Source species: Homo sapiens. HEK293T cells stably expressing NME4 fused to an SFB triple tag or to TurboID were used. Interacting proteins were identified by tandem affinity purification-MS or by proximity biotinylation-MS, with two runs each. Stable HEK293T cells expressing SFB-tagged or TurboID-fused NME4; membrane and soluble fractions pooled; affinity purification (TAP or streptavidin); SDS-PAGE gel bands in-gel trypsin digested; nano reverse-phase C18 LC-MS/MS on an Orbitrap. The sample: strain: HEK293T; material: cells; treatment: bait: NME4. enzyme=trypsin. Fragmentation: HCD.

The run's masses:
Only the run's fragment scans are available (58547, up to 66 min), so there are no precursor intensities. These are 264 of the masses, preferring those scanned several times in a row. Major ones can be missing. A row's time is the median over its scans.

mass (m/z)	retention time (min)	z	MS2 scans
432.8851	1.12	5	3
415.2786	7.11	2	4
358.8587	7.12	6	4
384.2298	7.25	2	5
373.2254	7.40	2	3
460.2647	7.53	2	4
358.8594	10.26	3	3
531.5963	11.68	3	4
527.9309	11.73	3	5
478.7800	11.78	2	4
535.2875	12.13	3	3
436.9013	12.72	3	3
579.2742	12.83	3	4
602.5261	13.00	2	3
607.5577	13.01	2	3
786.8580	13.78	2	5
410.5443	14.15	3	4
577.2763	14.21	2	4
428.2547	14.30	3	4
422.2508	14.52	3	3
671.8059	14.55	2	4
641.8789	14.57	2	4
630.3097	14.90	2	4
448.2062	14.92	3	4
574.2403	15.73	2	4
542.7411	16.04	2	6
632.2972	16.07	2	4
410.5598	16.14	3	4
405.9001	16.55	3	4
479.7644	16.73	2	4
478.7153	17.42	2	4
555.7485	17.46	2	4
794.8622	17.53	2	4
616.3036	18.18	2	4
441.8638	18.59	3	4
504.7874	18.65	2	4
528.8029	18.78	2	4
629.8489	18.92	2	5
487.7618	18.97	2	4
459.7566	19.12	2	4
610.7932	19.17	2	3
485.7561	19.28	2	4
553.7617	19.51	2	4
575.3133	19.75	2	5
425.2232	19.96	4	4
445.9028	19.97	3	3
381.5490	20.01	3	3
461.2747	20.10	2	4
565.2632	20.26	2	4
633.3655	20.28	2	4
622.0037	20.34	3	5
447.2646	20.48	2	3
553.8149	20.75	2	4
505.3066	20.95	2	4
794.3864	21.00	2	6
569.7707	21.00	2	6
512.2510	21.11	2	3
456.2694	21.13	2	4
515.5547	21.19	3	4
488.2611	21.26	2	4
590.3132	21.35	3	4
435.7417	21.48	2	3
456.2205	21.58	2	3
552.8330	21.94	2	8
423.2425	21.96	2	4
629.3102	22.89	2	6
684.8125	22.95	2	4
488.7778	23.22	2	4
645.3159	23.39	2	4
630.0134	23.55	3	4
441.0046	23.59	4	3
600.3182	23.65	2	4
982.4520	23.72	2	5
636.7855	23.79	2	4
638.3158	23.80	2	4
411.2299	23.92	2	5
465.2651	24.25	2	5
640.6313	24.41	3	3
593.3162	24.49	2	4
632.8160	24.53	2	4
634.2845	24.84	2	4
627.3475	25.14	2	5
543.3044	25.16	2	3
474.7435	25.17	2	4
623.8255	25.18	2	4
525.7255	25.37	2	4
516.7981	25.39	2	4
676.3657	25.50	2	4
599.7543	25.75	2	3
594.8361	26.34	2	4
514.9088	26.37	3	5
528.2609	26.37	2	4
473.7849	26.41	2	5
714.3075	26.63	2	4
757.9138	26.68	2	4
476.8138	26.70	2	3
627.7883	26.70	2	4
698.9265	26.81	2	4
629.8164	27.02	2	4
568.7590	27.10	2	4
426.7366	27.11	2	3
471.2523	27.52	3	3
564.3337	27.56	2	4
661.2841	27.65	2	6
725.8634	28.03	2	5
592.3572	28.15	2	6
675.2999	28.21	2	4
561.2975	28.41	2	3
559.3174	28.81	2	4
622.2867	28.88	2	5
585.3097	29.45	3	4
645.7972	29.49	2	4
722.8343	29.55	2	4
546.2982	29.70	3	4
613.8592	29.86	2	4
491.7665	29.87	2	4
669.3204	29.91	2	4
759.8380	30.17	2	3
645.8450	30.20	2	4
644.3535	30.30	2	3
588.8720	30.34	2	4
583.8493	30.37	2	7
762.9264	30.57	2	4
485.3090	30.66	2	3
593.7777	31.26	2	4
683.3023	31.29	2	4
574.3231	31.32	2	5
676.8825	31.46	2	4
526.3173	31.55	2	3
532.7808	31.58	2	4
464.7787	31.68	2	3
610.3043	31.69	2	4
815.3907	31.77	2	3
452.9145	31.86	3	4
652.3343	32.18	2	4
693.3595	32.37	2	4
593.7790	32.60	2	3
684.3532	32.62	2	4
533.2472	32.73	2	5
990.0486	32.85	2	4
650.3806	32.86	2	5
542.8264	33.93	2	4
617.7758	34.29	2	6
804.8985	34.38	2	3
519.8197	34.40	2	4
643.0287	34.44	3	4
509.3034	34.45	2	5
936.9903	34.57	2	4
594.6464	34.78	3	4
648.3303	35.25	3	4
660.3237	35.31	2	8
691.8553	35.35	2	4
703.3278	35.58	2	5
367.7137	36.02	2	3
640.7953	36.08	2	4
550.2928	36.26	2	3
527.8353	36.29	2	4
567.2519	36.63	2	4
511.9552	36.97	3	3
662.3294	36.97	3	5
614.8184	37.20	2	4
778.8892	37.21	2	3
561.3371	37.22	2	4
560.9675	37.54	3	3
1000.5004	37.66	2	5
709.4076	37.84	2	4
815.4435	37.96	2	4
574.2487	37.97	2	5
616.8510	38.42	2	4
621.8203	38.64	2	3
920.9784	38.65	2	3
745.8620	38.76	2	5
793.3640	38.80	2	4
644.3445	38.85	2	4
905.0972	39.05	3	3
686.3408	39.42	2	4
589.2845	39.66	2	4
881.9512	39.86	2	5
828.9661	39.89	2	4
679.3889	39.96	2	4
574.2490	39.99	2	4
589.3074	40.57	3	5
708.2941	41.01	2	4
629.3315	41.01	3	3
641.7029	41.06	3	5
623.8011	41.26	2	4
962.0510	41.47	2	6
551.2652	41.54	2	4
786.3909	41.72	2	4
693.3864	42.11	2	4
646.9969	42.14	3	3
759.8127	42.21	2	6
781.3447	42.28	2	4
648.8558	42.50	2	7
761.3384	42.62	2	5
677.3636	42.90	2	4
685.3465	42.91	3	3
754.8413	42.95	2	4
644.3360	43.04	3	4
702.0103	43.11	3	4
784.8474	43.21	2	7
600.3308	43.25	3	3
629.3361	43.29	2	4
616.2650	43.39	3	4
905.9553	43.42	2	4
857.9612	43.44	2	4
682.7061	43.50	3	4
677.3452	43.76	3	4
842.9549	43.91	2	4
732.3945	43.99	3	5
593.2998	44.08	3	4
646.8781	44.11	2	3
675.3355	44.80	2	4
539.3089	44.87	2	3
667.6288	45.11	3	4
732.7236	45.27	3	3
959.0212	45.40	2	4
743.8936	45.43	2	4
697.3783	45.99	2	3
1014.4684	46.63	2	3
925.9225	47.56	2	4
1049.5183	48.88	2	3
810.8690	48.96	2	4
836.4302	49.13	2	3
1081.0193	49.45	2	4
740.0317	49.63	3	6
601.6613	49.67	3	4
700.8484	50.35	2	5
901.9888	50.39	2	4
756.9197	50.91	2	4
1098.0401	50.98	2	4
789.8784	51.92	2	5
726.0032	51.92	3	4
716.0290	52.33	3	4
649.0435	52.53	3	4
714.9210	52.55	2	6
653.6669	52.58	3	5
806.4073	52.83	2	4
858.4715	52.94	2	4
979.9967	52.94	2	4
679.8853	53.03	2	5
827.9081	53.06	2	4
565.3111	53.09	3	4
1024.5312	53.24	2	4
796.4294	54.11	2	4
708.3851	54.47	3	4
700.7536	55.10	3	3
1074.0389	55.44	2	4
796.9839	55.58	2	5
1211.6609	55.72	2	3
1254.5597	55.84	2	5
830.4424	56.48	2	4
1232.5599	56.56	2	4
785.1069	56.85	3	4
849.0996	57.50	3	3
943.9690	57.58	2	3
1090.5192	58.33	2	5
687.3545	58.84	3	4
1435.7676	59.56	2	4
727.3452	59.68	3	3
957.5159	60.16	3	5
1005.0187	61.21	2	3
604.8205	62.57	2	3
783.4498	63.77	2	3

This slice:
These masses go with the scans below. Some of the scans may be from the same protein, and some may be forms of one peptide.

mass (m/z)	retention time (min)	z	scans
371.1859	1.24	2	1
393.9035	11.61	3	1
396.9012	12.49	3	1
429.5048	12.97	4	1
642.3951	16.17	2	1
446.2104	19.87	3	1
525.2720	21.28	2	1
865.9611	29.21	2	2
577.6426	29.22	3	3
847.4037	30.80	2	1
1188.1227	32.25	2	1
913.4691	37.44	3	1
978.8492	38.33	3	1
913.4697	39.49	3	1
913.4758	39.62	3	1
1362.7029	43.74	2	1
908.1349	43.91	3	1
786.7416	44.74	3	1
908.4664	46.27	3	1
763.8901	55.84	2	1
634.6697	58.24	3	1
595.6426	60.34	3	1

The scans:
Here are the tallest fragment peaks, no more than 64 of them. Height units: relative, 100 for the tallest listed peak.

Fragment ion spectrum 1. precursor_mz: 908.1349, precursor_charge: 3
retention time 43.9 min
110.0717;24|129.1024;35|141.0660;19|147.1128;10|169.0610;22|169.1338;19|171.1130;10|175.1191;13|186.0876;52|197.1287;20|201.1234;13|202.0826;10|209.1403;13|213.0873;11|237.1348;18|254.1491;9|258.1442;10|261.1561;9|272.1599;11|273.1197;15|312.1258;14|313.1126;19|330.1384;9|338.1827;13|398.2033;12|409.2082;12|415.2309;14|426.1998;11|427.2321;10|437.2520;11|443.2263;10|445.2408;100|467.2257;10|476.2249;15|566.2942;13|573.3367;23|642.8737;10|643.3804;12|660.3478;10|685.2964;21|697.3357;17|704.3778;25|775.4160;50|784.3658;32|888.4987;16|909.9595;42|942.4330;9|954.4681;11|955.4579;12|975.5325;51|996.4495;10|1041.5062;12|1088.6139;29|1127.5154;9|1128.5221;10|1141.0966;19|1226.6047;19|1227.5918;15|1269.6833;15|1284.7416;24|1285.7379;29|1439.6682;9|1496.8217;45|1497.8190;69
Interpreted peaks: [(147.1128, "y1"), (261.1561, "y2"), (445.2408, "y4"), (573.3367, "y5"), (704.3778, "y6"), (775.4160, "y7"), (888.4987, "y8"), (975.5325, "y9"), (1088.6139, "y10"), (1284.7416, "y12"), (642.8737, "y12++"), (1496.8217, "y14"), (186.0876, "b2"), (273.1197, "b3"), (330.1384, "b4"), (443.2263, "b5"), (1127.5154, "b11"), (129.1024, "y1-H2O"), (427.2321, "y4-H2O"), (169.0610, "b2-NH3"), (313.1126, "b4-NH3"), (426.1998, "b5-NH3"), (415.2309, "a5"), (169.1338, "internal VP-CO"), (171.1130, "internal GL"), (197.1287, "internal VP"), (201.1234, "internal LS"), (202.0826, "internal NS"), (209.1403, "internal HV-CO"), (213.0873, "internal PD"), (237.1348, "internal HV"), (254.1491, "internal SIA-H2O"), (258.1442, "internal SGL"), (272.1599, "internal SIA"), (338.1827, "internal SIH"), (409.2082, "internal VPDP"), (437.2520, "internal SIHV"), (467.2257, "internal ESIH"), (110.0717, "Imm-H"), (643.3804, "y12++ iso1"), (1128.5221, "b11 iso1"), (1285.7379, "y12 iso1"), (1497.8190, "y14 iso1")]
Top candidate: ANSGLSMESIHVPDPVISIAMKPSNK
Certainty: confident, 99%
Close rivals: none found

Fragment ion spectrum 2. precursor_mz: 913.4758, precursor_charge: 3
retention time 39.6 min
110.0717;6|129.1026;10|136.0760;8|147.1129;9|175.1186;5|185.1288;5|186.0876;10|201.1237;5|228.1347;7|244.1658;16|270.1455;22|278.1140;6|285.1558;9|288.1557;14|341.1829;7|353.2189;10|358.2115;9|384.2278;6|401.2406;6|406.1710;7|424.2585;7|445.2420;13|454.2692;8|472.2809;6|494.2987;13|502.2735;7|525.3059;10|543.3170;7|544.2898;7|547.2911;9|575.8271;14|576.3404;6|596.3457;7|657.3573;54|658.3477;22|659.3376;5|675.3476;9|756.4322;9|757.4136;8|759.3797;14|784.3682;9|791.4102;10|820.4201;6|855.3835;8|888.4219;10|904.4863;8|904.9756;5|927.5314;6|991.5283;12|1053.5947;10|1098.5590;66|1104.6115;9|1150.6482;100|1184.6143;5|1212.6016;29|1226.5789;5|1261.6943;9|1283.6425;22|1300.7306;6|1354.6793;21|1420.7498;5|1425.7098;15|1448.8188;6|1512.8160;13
Relative to scan 1, this peptide measures about 16.02 Da heavier. Shared peaks include that scan's b2, y1 and y4. Shifted by that mass: scan 1's y14 to 1512.8160.
Interpreted peaks: [(147.1129, "y1"), (445.2420, "y4"), (791.4102, "y7"), (904.4863, "y8"), (991.5283, "y9"), (1104.6115, "y10"), (1300.7306, "y12"), (1512.8160, "y14"), (186.0876, "b2"), (1226.5789, "b12"), (129.1026, "y1-H2O"), (927.5314, "y9-CH4SO"), (544.2898, "y10-NH3++"), (1448.8188, "y14-CH4SO"), (110.0717, "Imm-H")]
Top candidate: ANSGLSMESIHVPDPVISIAM(+15.99)KPSNK
Certainty: probable, 90%
Close rivals: none found

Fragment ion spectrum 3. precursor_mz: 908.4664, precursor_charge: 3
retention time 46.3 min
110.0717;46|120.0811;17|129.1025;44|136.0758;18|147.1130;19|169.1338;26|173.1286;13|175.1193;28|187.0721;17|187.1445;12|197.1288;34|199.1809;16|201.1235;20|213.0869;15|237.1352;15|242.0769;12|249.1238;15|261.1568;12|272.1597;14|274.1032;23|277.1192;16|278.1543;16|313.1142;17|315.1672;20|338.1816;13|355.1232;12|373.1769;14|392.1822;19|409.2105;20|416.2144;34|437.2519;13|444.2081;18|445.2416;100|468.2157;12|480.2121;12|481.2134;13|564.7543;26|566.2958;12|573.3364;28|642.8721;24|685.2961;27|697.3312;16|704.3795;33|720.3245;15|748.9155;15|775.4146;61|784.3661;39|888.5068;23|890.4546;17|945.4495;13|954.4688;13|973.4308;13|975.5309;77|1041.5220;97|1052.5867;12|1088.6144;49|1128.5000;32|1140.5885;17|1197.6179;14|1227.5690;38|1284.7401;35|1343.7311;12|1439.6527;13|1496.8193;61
Compared with scan 1, the neutral mass is about 0.99 Da heavier. Shared peaks include that scan's y6, y7, y8, y9, y10, y12, y12++ and y14. Moved by the same mass: scan 1's b11 to 1128.5000.
Interpreted peaks: [(147.1130, "y1"), (261.1568, "y2"), (445.2416, "y4"), (573.3364, "y5"), (704.3795, "y6"), (775.4146, "y7"), (888.5068, "y8"), (975.5309, "y9"), (1088.6144, "y10"), (1284.7401, "y12"), (642.8721, "y12++"), (1496.8193, "y14"), (748.9155, "y14++"), (1140.5885, "y21++"), (187.0721, "b2"), (274.1032, "b3"), (444.2081, "b5"), (1128.5000, "b11"), (564.7543, "b11++"), (1227.5690, "b12"), (1439.6527, "b14"), (720.3245, "b14++"), (129.1025, "y1-H2O"), (313.1142, "b4-H2O"), (973.4308, "b10-H2O"), (416.2144, "a5"), (169.1338, "internal VP-CO"), (173.1286, "internal LS-CO"), (197.1288, "internal VP"), (201.1235, "internal LS"), (213.0869, "internal PD"), (237.1352, "internal HV"), (272.1597, "internal SIA"), (338.1816, "internal SIH"), (409.2105, "internal VPDP"), (437.2519, "internal SIHV"), (110.0717, "Imm-H")]
Top candidate: AN(+0.98)SGLSMESIHVPDPVISIAMKPSNK
Certainty: confident, 98%
Close rivals: none found

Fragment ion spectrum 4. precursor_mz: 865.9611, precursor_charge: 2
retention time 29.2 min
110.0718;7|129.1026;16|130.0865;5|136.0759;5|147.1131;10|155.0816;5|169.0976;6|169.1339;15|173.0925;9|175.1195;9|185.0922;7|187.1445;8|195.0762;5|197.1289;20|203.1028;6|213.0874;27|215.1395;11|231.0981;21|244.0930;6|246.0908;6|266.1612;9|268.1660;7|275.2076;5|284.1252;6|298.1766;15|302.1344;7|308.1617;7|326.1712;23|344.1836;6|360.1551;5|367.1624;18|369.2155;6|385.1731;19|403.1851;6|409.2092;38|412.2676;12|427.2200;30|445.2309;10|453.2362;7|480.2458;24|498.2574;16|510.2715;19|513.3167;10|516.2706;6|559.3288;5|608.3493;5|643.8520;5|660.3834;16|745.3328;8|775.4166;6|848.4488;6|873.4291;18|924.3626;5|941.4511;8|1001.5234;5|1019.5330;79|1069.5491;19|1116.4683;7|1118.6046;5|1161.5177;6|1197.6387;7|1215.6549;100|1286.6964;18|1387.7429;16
Interpreted peaks: [(147.1131, "y1"), (275.2076, "y2"), (412.2676, "y3"), (513.3167, "y4"), (660.3834, "y5"), (775.4166, "y6"), (1019.5330, "y8"), (510.2715, "y8++"), (1118.6046, "y9"), (1215.6549, "y10"), (1286.6964, "y11"), (643.8520, "y11++"), (1387.7429, "y12"), (231.0981, "b2"), (344.1836, "b3"), (445.2309, "b4"), (516.2706, "b5"), (129.1026, "y1-H2O"), (130.0865, "y1-NH3"), (453.2362, "y7-NH3++"), (1001.5234, "y8-H2O"), (1197.6387, "y10-H2O"), (213.0874, "b2-H2O"), (326.1712, "b3-H2O"), (427.2200, "b4-H2O"), (498.2574, "b5-H2O"), (203.1028, "a2"), (155.0816, "internal TA-H2O"), (169.0976, "internal AP"), (169.1339, "internal PV-CO"), (173.0925, "internal TA"), (187.1445, "internal TI-CO"), (197.1289, "internal PV"), (215.1395, "internal TI"), (266.1612, "internal HK"), (268.1660, "internal APV"), (360.1551, "internal PFD"), (369.2155, "internal TAPV"), (745.3328, "internal PFDFTH"), (110.0718, "Imm-H")]
Top candidate: ETITAPVPFDFTHKK
Certainty: confident, 99%
Close rivals: none found

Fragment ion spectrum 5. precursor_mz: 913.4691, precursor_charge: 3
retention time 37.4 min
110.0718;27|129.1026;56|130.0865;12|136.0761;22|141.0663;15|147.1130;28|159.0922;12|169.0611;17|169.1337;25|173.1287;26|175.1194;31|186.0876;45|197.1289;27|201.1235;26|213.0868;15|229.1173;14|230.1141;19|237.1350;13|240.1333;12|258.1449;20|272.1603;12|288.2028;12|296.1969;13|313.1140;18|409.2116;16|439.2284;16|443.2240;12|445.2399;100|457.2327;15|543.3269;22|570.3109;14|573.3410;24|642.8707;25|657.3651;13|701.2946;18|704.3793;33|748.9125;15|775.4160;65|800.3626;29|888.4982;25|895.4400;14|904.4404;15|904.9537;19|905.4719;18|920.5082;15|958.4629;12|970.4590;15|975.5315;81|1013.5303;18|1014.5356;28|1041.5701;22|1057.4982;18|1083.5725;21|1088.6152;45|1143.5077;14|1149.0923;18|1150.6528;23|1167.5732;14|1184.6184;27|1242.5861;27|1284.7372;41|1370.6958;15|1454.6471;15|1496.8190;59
Same precursor as scan 2, but 2 min earlier. A modification may sit on another residue here, which would move the fragments between the two sites. The peaks in common include scan 2's b2, y1 and y4.
Interpreted peaks: [(147.1130, "y1"), (445.2399, "y4"), (573.3410, "y5"), (704.3793, "y6"), (775.4160, "y7"), (888.4982, "y8"), (975.5315, "y9"), (1088.6152, "y10"), (1284.7372, "y12"), (642.8707, "y12++"), (1496.8190, "y14"), (748.9125, "y14++"), (186.0876, "b2"), (443.2240, "b5"), (1143.5077, "b11"), (1242.5861, "b12"), (1454.6471, "b14"), (129.1026, "y1-H2O"), (130.0865, "y1-NH3"), (169.0611, "b2-NH3"), (313.1140, "b4-NH3"), (169.1337, "internal VP-CO"), (173.1287, "internal LS-CO"), (197.1289, "internal VP"), (201.1235, "internal LS"), (213.0868, "internal PD"), (237.1350, "internal HV"), (240.1333, "internal SGL-H2O"), (258.1449, "internal SGL"), (272.1603, "internal SIA"), (409.2116, "internal VPDP"), (110.0718, "Imm-H")]
Top candidate: ANSGLSM(+15.99)ESIHVPDPVISIAMKPSNK
Certainty: confident, 99%
Close rivals: none found

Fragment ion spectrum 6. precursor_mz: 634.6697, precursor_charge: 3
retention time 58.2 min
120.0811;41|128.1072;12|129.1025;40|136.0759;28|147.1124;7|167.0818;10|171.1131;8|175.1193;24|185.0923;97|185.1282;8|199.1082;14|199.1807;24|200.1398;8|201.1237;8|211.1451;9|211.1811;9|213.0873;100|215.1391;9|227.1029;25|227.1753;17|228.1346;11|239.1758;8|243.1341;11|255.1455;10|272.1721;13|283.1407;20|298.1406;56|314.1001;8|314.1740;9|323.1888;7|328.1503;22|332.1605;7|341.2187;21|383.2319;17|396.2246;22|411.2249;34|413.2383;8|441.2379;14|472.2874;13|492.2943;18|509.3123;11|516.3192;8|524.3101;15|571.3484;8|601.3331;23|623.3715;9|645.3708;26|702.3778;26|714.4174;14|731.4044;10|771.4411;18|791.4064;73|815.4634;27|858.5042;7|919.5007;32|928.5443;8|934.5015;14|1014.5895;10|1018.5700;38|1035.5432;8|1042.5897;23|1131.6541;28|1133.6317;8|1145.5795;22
Interpreted peaks: [(175.1193, "y1"), (272.1721, "y2"), (472.2874, "y4"), (601.3331, "y5"), (714.4174, "y6"), (934.5015, "y8"), (1035.5432, "y9"), (328.1503, "b3"), (441.2379, "b4"), (255.1455, "y2-NH3"), (228.1346, "y4-NH3++"), (128.1072, "a1"), (243.1341, "a2"), (413.2383, "a4"), (136.0759, "Imm-Y")]
Top candidate: (+42.01)-LDGLVETPTGYIESLPR
Certainty: probable, 85%
Close rivals: none found

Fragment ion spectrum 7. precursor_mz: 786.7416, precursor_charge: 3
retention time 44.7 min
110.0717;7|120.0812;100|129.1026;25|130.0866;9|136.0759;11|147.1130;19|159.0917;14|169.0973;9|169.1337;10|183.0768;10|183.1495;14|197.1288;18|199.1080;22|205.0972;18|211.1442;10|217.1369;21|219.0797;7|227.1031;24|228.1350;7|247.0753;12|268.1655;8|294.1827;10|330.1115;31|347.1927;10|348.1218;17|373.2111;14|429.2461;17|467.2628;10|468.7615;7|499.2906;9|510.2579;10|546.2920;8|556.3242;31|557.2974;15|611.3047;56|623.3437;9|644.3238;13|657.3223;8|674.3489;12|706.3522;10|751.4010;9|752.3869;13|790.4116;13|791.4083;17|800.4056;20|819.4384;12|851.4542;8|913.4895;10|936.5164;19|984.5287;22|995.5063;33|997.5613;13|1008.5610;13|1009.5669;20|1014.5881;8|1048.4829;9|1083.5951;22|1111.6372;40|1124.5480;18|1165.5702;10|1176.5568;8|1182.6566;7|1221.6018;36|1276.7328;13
Interpreted peaks: [(147.1130, "y1"), (373.2111, "y3"), (557.2974, "y5"), (644.3238, "y6"), (1048.4829, "y9"), (1176.5568, "y10"), (800.4056, "b7"), (913.4895, "b8"), (984.5287, "b9"), (1083.5951, "b10"), (1182.6566, "b11"), (129.1026, "y1-H2O"), (130.0866, "y1-NH3"), (110.0717, "Imm-H"), (120.0812, "Imm-F")]
Top candidate: (-17.03)-QVIHPNQIAVVQEQFSPSPEK
Certainty: confident, 99%
Close rivals: none found
Likely also present: FGFPEGSVELYAEK, charge 2, m/z 786.88; its peaks: b2 205.0972, y3 347.1927, y4 510.2579, y5 623.3437, y6 752.3869, y7 851.4542, y9 995.5063, y10 1124.5480, y11 1221.6018

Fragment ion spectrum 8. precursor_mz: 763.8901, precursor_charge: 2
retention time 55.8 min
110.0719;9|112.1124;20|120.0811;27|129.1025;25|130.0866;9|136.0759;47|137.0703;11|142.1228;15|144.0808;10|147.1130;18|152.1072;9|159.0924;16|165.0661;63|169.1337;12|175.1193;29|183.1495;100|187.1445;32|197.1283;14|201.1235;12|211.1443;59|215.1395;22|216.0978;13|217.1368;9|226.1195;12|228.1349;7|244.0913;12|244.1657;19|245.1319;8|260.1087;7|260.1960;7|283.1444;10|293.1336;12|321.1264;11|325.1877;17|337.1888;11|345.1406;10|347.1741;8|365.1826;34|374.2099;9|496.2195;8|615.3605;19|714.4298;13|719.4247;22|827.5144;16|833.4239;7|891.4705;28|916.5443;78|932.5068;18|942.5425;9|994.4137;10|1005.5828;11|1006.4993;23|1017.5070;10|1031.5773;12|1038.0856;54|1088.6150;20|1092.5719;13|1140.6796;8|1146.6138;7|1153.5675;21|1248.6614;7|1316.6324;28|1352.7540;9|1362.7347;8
Interpreted peaks: [(175.1193, "y1"), (719.4247, "y6"), (891.4705, "y8"), (1006.4993, "y9"), (1153.5675, "y10"), (1316.6324, "y11"), (211.1443, "b2"), (374.2099, "b3"), (183.1495, "a2"), (120.0811, "Imm-F"), (136.0759, "Imm-Y")]
Top candidate: (+26.02)-AIYFDGDFGQIVR
Certainty: likely, 80%
Close rivals: none found

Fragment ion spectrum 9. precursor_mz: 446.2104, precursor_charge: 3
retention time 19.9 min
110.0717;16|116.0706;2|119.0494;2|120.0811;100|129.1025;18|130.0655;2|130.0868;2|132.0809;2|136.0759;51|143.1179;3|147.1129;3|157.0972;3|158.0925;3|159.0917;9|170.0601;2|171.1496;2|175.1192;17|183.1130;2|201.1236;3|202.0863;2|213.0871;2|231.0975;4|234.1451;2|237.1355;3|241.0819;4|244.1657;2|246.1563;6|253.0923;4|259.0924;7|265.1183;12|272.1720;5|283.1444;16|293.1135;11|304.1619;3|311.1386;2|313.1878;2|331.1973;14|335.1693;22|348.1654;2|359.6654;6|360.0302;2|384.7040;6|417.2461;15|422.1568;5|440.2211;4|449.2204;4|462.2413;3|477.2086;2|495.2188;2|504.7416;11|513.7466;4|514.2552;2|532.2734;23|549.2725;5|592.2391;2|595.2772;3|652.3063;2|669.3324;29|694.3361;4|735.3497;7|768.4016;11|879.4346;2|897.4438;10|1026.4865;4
Interpreted peaks: [(175.1192, "y1"), (304.1619, "y2"), (417.2461, "y3"), (532.2734, "y4"), (669.3324, "y5"), (335.1693, "y5++"), (768.4016, "y6"), (384.7040, "y6++"), (897.4438, "y7"), (449.2204, "y7++"), (1026.4865, "y8"), (513.7466, "y8++"), (595.2772, "y9++"), (311.1386, "b2"), (158.0925, "y1-NH3"), (652.3063, "y5-NH3"), (879.4346, "y7-H2O"), (440.2211, "y7-H2O++"), (504.7416, "y8-H2O++"), (283.1444, "a2"), (231.0975, "internal EE-CO"), (237.1355, "internal VH"), (241.0819, "internal EE-H2O"), (253.0923, "internal HD"), (259.0924, "internal EE"), (265.1183, "internal YE-CO"), (293.1135, "internal YE"), (422.1568, "internal YEE"), (495.2188, "internal EEVH"), (110.0717, "Imm-H"), (120.0811, "Imm-F"), (136.0759, "Imm-Y")]
Top candidate: FYEEVHDLER
Certainty: confident, 99%
Close rivals: none found
Likely also present: GVWSMPSK, charge 2, m/z 446.23; its peaks: y1 147.1129, b2 157.0972, y2 234.1451, y3 331.1973, y4 462.2413, y5 549.2725, y6 735.3497

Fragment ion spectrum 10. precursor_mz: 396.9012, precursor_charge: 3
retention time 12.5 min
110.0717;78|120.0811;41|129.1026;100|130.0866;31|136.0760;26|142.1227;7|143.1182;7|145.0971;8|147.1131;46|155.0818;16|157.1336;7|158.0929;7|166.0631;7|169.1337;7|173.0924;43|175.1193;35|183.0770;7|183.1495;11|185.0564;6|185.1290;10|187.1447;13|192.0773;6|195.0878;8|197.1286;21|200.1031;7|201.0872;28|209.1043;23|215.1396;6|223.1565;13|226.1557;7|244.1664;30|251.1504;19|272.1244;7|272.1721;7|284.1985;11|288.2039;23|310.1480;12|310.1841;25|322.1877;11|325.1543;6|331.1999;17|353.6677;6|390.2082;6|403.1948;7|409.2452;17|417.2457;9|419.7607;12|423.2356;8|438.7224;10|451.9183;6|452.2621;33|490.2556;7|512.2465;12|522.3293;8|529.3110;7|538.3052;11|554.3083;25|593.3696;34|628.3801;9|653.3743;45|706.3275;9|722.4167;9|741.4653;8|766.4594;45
Interpreted peaks: [(175.1193, "y1"), (288.2039, "y2"), (417.2457, "y3"), (554.3083, "y4"), (653.3743, "y5"), (766.4594, "y6"), (452.2621, "y7++"), (538.3052, "y9++"), (215.1396, "b2"), (423.2356, "b4"), (158.0929, "y1-NH3"), (197.1286, "b2-H2O"), (187.1447, "a2"), (322.1877, "internal AHL"), (110.0717, "Imm-H")]
Top candidate: ITAHLVHELR
Certainty: confident, 99%
Close rivals: none found

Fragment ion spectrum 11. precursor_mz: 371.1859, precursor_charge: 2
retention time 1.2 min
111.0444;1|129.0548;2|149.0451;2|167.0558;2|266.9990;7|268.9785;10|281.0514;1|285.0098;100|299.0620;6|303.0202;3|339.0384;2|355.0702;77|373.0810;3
Interpreted peaks: no ion series assigned
Top candidate: AAATDHR
Certainty: possible, 60%
Close rivals: none found

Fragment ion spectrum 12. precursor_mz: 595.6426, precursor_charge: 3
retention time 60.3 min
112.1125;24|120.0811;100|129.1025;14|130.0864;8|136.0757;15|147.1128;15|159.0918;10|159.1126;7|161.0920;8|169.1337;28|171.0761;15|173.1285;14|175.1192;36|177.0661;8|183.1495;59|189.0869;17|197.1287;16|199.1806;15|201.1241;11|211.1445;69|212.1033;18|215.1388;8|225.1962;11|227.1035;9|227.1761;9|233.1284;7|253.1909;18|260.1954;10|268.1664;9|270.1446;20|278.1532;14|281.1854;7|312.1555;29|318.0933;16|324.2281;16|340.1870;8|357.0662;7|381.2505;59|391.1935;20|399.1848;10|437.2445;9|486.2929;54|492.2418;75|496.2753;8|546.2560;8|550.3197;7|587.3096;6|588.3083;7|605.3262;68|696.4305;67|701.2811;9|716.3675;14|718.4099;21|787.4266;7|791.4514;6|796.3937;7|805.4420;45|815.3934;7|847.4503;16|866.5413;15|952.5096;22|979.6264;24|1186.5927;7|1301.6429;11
Interpreted peaks: [(175.1192, "y1"), (391.1935, "y3"), (492.2418, "y4"), (605.3262, "y5"), (718.4099, "y6"), (805.4420, "y7"), (952.5096, "y8"), (1301.6429, "y11"), (189.0869, "b2"), (587.3096, "y5-H2O"), (787.4266, "y7-H2O"), (171.0761, "b2-H2O"), (270.1446, "b3-H2O"), (815.3934, "b8-H2O"), (161.0920, "a2"), (312.1555, "internal PVD"), (399.1848, "internal PVDS"), (546.2560, "internal PVDSF"), (120.0811, "Imm-F")]
Top candidate: TSVPVDSFFSLLTSER
Certainty: confident, 99%
Close rivals: none found

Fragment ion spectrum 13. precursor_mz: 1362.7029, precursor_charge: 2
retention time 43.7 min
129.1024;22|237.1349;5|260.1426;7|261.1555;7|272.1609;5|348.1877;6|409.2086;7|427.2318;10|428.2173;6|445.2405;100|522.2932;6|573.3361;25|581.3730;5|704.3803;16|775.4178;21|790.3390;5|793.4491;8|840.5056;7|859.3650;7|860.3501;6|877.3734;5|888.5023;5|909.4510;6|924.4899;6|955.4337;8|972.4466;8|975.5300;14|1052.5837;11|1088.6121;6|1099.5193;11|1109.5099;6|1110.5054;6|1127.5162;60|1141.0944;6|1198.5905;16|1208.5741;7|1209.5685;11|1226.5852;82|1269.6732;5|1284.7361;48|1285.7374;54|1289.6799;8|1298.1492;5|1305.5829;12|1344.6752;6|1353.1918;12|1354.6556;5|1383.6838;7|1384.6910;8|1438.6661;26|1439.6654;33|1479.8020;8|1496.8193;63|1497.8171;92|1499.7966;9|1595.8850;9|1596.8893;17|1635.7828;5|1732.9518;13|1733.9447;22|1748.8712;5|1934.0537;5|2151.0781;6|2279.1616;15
Interpreted peaks: [(261.1555, "y2"), (348.1877, "y3"), (445.2405, "y4"), (573.3361, "y5"), (704.3803, "y6"), (775.4178, "y7"), (888.5023, "y8"), (975.5300, "y9"), (1088.6121, "y10"), (1284.7361, "y12"), (1496.8193, "y14"), (1595.8850, "y15"), (1732.9518, "y16"), (790.3390, "b8"), (877.3734, "b9"), (1127.5162, "b11"), (1226.5852, "b12"), (1438.6661, "b14"), (129.1024, "y1-H2O"), (427.2318, "y4-H2O"), (428.2173, "y4-NH3"), (1479.8020, "y14-NH3"), (859.3650, "b9-H2O"), (860.3501, "b9-NH3"), (972.4466, "b10-H2O"), (1109.5099, "b11-H2O"), (1208.5741, "b12-H2O"), (1209.5685, "b12-NH3"), (909.4510, "b18-NH3++"), (1099.5193, "a11"), (1198.5905, "a12"), (1353.1918, "precursor-NH3++"), (237.1349, "internal HV"), (260.1426, "internal MK"), (272.1609, "internal SIA"), (409.2086, "internal VPDP"), (522.2932, "internal PDPVI"), (1110.5054, "b11-H2O iso1"), (1285.7374, "y12 iso1"), (1439.6654, "b14 iso1"), (1497.8171, "y14 iso1"), (1596.8893, "y15 iso1"), (1733.9447, "y16 iso1")]
Top candidate: ANSGLSMESIHVPDPVISIAMKPSNK with an M+2 precursor
Certainty: confident, 99%
Close rivals: none found

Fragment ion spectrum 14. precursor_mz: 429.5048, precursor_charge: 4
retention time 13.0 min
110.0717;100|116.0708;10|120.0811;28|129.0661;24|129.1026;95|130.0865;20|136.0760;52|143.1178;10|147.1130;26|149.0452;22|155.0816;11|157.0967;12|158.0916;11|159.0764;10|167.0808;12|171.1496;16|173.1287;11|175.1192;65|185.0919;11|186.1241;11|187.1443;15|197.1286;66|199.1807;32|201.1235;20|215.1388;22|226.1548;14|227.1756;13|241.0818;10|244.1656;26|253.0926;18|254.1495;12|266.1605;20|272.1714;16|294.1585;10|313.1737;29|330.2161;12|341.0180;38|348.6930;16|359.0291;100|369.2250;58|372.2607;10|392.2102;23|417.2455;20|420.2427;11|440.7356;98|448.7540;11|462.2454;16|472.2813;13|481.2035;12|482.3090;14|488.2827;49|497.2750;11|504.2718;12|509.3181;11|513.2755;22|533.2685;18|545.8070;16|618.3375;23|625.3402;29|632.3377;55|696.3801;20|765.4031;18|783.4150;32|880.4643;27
Interpreted peaks: [(175.1192, "y1"), (417.2455, "y3"), (488.2827, "y4"), (625.3402, "y5"), (313.1737, "y5++"), (696.3801, "y6"), (348.6930, "y6++"), (783.4150, "y7"), (392.2102, "y7++"), (880.4643, "y8"), (440.7356, "y8++"), (294.1585, "y8+++"), (497.2750, "y9++"), (129.1026, "b2++"), (226.1548, "b4++"), (158.0916, "y1-NH3"), (765.4031, "y7-H2O"), (110.0717, "Imm-H")]
Top candidate: KKPPGTLLPSAHAIER
Certainty: confident, 99%
Close rivals: none found

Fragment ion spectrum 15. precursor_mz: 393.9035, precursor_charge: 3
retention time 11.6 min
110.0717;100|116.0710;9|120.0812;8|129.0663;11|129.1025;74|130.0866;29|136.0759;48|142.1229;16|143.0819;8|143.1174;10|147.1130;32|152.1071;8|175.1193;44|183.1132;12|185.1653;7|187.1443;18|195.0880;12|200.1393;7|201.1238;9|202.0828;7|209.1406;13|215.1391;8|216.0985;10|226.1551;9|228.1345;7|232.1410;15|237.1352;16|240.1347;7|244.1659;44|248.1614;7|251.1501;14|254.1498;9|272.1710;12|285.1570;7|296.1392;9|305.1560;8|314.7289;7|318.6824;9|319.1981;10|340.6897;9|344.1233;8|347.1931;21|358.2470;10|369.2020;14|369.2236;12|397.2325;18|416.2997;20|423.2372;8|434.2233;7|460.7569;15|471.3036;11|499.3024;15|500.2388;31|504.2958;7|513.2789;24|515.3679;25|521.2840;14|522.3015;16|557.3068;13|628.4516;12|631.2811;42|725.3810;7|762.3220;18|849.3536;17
Interpreted peaks: [(147.1130, "y1"), (244.1659, "y4++"), (499.3024, "b5"), (318.6824, "b6++"), (347.1931, "b7++"), (460.7569, "b9++"), (129.1025, "y1-H2O"), (130.0866, "y1-NH3"), (471.3036, "a5"), (285.1570, "internal GIN"), (423.2372, "internal LTAH"), (110.0717, "Imm-H")]
Top candidate: RGLTAHGINIK
Certainty: confident, 98%
Close rivals: none found

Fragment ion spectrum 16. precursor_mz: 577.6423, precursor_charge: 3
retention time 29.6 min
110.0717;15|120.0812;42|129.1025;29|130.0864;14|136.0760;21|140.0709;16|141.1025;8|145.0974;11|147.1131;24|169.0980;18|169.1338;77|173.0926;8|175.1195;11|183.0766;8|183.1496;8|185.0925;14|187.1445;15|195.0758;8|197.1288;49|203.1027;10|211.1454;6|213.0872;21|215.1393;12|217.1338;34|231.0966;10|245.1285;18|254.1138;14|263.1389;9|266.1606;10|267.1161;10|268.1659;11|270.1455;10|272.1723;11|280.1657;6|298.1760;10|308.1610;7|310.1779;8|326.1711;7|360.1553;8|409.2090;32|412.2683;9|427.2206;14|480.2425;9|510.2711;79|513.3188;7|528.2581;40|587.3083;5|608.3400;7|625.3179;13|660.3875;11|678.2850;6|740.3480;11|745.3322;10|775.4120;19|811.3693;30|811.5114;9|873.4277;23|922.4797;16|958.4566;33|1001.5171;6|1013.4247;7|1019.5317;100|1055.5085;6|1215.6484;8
The same neutral mass as scan 4, in a different charge state and at about the same time. Recurring here: that scan's y1, y3, y4, y5, y6, y8, y8++ and y10.
Interpreted peaks: [(147.1131, "y1"), (412.2683, "y3"), (513.3188, "y4"), (660.3875, "y5"), (775.4120, "y6"), (922.4797, "y7"), (1019.5317, "y8"), (510.2711, "y8++"), (1215.6484, "y10"), (608.3400, "y10++"), (231.0966, "b2"), (129.1025, "y1-H2O"), (130.0864, "y1-NH3"), (1001.5171, "y8-H2O"), (213.0872, "b2-H2O"), (326.1711, "b3-H2O"), (427.2206, "b4-H2O"), (203.1027, "a2"), (268.1659, "internal APV"), (270.1455, "internal TAP"), (360.1553, "internal PFD"), (745.3322, "internal PFDFTH"), (110.0717, "Imm-H"), (120.0812, "Imm-F")]
Top candidate: ETITAPVPFDFTHKK
Certainty: confident, 99%
Close rivals: none found

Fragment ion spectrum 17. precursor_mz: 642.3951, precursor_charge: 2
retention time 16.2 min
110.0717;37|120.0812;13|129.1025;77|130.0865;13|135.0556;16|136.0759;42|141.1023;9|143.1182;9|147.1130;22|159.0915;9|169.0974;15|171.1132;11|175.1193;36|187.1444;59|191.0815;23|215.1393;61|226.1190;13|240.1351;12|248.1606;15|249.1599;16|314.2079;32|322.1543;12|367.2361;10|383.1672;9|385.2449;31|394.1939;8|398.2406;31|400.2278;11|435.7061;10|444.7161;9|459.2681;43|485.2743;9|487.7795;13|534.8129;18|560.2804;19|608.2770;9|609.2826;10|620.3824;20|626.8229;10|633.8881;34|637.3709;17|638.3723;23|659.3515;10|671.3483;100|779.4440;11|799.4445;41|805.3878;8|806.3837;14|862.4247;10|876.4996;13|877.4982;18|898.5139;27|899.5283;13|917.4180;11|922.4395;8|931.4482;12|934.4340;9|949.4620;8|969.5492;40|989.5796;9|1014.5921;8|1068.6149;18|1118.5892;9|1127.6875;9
Interpreted peaks: [(175.1193, "y1"), (1014.5921, "y9"), (1127.6875, "y10"), (898.5139, "y8-NH3"), (779.4440, "b7-NH3"), (633.8881, "precursor-NH3++")]
Top candidate: RIVTTPQTVLR
Certainty: probable, 90%
Close rivals: none found
Likely also present: GSTHPQPGVSPPAAPAAPGPK, charge 3, m/z 641.00; its peaks: y1 147.1130, b4 383.1672, y4 398.2406, b6 608.2770, y7 637.3709, y10 876.4996

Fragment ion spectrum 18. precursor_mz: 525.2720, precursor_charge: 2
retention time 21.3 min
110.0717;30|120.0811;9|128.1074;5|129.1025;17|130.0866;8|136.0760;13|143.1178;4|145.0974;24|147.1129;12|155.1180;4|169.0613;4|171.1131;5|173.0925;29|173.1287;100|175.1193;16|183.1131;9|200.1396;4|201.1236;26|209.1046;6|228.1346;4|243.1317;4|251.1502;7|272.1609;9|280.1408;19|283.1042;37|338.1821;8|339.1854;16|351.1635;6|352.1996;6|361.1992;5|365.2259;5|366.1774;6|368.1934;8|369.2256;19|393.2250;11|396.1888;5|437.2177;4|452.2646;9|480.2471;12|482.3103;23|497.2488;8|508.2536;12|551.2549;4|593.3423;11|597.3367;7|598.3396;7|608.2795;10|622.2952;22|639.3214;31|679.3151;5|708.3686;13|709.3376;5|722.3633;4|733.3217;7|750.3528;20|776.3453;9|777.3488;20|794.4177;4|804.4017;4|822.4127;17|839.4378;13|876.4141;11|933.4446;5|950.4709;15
Interpreted peaks: [(175.1193, "y1"), (822.4127, "y7"), (228.1346, "b2"), (804.4017, "b7"), (200.1396, "a2"), (120.0811, "Imm-F")]
Top candidate: QVFSDVQAR
Certainty: possible, 55%
Close rivals: GIENKAFDR (unlikely, 10%)
The fragments do not clearly separate these candidates.

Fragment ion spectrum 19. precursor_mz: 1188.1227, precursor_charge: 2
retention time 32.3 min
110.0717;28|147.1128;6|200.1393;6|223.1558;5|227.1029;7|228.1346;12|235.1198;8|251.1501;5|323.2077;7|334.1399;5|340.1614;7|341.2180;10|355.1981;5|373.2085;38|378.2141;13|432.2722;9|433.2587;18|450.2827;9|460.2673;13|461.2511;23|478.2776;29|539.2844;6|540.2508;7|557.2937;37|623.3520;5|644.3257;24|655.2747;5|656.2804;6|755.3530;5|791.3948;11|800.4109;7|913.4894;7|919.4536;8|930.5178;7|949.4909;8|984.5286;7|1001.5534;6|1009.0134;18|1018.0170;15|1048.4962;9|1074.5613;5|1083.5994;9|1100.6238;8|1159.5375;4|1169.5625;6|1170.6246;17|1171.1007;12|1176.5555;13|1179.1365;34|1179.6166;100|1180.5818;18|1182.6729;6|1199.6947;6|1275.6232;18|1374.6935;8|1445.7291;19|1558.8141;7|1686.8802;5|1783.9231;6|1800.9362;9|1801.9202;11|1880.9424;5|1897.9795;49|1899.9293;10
Against scan 7, this peptide measures about 17.03 Da heavier. Recurring here: scan 7's y1, y3, y5, y6, y9 and y10. Shifted by that mass: scan 7's b8 to 930.5178, b9 to 1001.5534, b10 to 1100.6238, b11 to 1199.6947.
Interpreted peaks: [(147.1128, "y1"), (373.2085, "y3"), (557.2937, "y5"), (644.3257, "y6"), (791.3948, "y7"), (919.4536, "y8"), (1048.4962, "y9"), (1176.5555, "y10"), (1275.6232, "y11"), (1374.6935, "y12"), (1445.7291, "y13"), (1558.8141, "y14"), (1686.8802, "y15"), (1897.9795, "y17"), (949.4909, "y17++"), (1018.0170, "y18++"), (1074.5613, "y19++"), (228.1346, "b2"), (341.2180, "b3"), (478.2776, "b4"), (930.5178, "b8"), (1001.5534, "b9"), (1100.6238, "b10"), (1199.6947, "b11"), (355.1981, "y3-H2O"), (539.2844, "y5-H2O"), (1159.5375, "y10-NH3"), (1880.9424, "y17-NH3"), (1009.0134, "y18-H2O++"), (323.2077, "b3-H2O"), (460.2673, "b4-H2O"), (461.2511, "b4-NH3"), (800.4109, "b7-NH3"), (913.4894, "b8-NH3"), (984.5286, "b9-NH3"), (1083.5994, "b10-NH3"), (1182.6729, "b11-NH3"), (1801.9202, "b16-NH3"), (200.1393, "a2"), (450.2827, "a4"), (1179.6166, "precursor-NH3++"), (223.1558, "internal IH-CO"), (227.1029, "internal PE"), (235.1198, "internal HP"), (251.1501, "internal IH"), (340.1614, "internal PNQ"), (623.3520, "internal PNQIAV"), (110.0717, "Imm-H")]
Top candidate: QVIHPNQIAVVQEQFSPSPEK
Certainty: confident, 99%
Close rivals: none found

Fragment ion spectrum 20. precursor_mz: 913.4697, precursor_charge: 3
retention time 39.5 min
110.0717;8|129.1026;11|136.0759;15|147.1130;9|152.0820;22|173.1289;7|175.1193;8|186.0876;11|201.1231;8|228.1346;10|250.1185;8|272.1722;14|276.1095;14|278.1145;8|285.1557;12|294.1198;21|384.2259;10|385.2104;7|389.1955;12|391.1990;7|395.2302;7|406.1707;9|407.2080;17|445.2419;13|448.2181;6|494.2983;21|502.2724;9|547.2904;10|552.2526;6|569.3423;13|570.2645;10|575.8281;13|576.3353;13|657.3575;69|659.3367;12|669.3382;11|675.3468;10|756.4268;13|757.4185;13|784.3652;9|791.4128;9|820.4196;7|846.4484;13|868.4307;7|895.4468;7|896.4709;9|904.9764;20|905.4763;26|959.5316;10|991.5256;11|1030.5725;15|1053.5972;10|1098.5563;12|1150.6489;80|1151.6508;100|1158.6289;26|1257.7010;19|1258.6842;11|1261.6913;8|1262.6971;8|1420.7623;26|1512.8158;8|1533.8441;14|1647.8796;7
The same precursor as scan 5, but 2 min later. A modification may sit on another residue here, which would move the fragments between the two sites. Shared peaks include that scan's b2, y1 and y4.
Interpreted peaks: [(147.1130, "y1"), (445.2419, "y4"), (791.4128, "y7"), (991.5256, "y9"), (1512.8158, "y14"), (186.0876, "b2"), (129.1026, "y1-H2O"), (110.0717, "Imm-H")]
Top candidate: ANSGLSMESIHVPDPVISIAM(+15.99)KPSNK
Certainty: possible, 60%
Close rivals: none found

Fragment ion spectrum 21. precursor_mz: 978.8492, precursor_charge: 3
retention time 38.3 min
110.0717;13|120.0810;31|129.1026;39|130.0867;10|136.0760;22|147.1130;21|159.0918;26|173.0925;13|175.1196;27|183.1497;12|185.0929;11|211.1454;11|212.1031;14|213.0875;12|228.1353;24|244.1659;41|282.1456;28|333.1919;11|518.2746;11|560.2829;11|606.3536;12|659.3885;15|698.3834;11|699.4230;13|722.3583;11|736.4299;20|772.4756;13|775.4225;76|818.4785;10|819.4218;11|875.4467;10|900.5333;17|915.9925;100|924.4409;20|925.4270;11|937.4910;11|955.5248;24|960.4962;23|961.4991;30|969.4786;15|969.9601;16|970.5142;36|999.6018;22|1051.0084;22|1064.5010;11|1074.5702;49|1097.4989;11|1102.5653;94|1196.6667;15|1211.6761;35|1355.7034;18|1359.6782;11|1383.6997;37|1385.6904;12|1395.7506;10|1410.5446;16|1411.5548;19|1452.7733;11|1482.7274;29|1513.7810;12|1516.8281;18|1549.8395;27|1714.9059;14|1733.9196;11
Interpreted peaks: no ion series assigned
Top candidate: not identified

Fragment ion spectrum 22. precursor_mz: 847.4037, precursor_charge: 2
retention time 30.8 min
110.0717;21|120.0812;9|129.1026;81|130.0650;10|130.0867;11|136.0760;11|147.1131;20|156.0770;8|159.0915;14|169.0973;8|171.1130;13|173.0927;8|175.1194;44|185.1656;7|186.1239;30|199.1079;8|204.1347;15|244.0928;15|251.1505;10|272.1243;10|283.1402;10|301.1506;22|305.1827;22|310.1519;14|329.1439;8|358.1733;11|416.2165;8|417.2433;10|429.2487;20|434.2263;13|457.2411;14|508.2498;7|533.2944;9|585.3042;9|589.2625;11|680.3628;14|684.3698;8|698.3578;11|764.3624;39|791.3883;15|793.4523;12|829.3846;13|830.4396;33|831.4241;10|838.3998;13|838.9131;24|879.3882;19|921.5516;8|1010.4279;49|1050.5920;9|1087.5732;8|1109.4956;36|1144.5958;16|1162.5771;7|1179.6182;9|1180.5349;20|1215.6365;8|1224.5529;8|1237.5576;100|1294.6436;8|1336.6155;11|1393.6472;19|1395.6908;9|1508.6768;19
Interpreted peaks: [(175.1194, "y1"), (417.2433, "y3"), (764.3624, "y6"), (879.3882, "y7"), (1010.4279, "y8"), (1109.4956, "y9"), (1180.5349, "y10"), (1237.5576, "y11"), (1336.6155, "y12"), (1393.6472, "y13"), (1508.6768, "y14"), (186.1239, "b2"), (301.1506, "b3"), (358.1733, "b4"), (457.2411, "b5"), (585.3042, "b7"), (684.3698, "b8"), (169.0973, "b2-NH3"), (283.1402, "b3-H2O"), (429.2487, "a5"), (838.3998, "precursor-H2O++"), (171.1130, "internal AV"), (272.1243, "internal DGV"), (329.1439, "internal DGVG")]
Top candidate: GKDGVGAVMDSMELER
Certainty: probable, 90%
Close rivals: none found

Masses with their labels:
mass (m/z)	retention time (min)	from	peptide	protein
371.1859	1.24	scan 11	AAATDHR (uncertain)	GFM1, if the peptide is right
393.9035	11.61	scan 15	RGLTAHGINIK	CARS2
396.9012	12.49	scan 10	ITAHLVHELR	ACAA2
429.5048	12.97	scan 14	KKPPGTLLPSAHAIER	ACAD10
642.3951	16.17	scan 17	RIVTTPQTVLR	MRPL21
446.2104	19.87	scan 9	FYEEVHDLER	NAP1L1 (or a close relative)
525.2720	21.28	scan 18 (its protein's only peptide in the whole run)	QVFSDVQAR (uncertain)	DMD, if the peptide is right (rests on one peptide)
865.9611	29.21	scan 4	ETITAPVPFDFTHKK	GFM1
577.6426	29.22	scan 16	ETITAPVPFDFTHKK	GFM1
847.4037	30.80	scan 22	GKDGVGAVMDSMELER	GFM1
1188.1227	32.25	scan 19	QVIHPNQIAVVQEQFSPSPEK	CLYBL
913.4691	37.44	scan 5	ANSGLSM(+15.99)ESIHVPDPVISIAMKPSNK	GFM1
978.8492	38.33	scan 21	unknown	-
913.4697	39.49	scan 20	ANSGLSMESIHVPDPVISIAM(+15.99)KPSNK (uncertain)	GFM1, if the peptide is right
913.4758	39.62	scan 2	ANSGLSMESIHVPDPVISIAM(+15.99)KPSNK	GFM1
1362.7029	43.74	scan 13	ANSGLSMESIHVPDPVISIAMKPSNK with an M+2 precursor	GFM1
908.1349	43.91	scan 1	ANSGLSMESIHVPDPVISIAMKPSNK	GFM1
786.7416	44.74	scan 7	(-17.03)-QVIHPNQIAVVQEQFSPSPEK	CLYBL
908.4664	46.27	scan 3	AN(+0.98)SGLSMESIHVPDPVISIAMKPSNK	GFM1
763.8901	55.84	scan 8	(+26.02)-AIYFDGDFGQIVR (uncertain)	GFM1, if the peptide is right
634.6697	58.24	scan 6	(+42.01)-LDGLVETPTGYIESLPR	NAP1L1
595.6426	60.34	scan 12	TSVPVDSFFSLLTSER	ACAD10

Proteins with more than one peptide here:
- Scans 1, 2, 3, 4, 5, 13, 16 and 22: 3 peptides of Elongation factor G, mitochondrial (GFM1, Q96RP9). These scans cover residues 81-96, 435-460 and 527-541 of its 751 residues. Scans 8, 11 and 20 may belong here too.
- Scans 6 and 9: 2 peptides of Nucleosome assembly protein 1-like 1 (NAP1L1, P55209). These scans cover residues 56-72 and 95-104 of its 391 residues. 1 of the peptides could also come from a close relative.
- Scans 12 and 14: 2 peptides of Acyl-CoA dehydrogenase family member 10 (ACAD10, Q6JQN1). These scans cover residues 115-130 and 313-328 of its 1059 residues.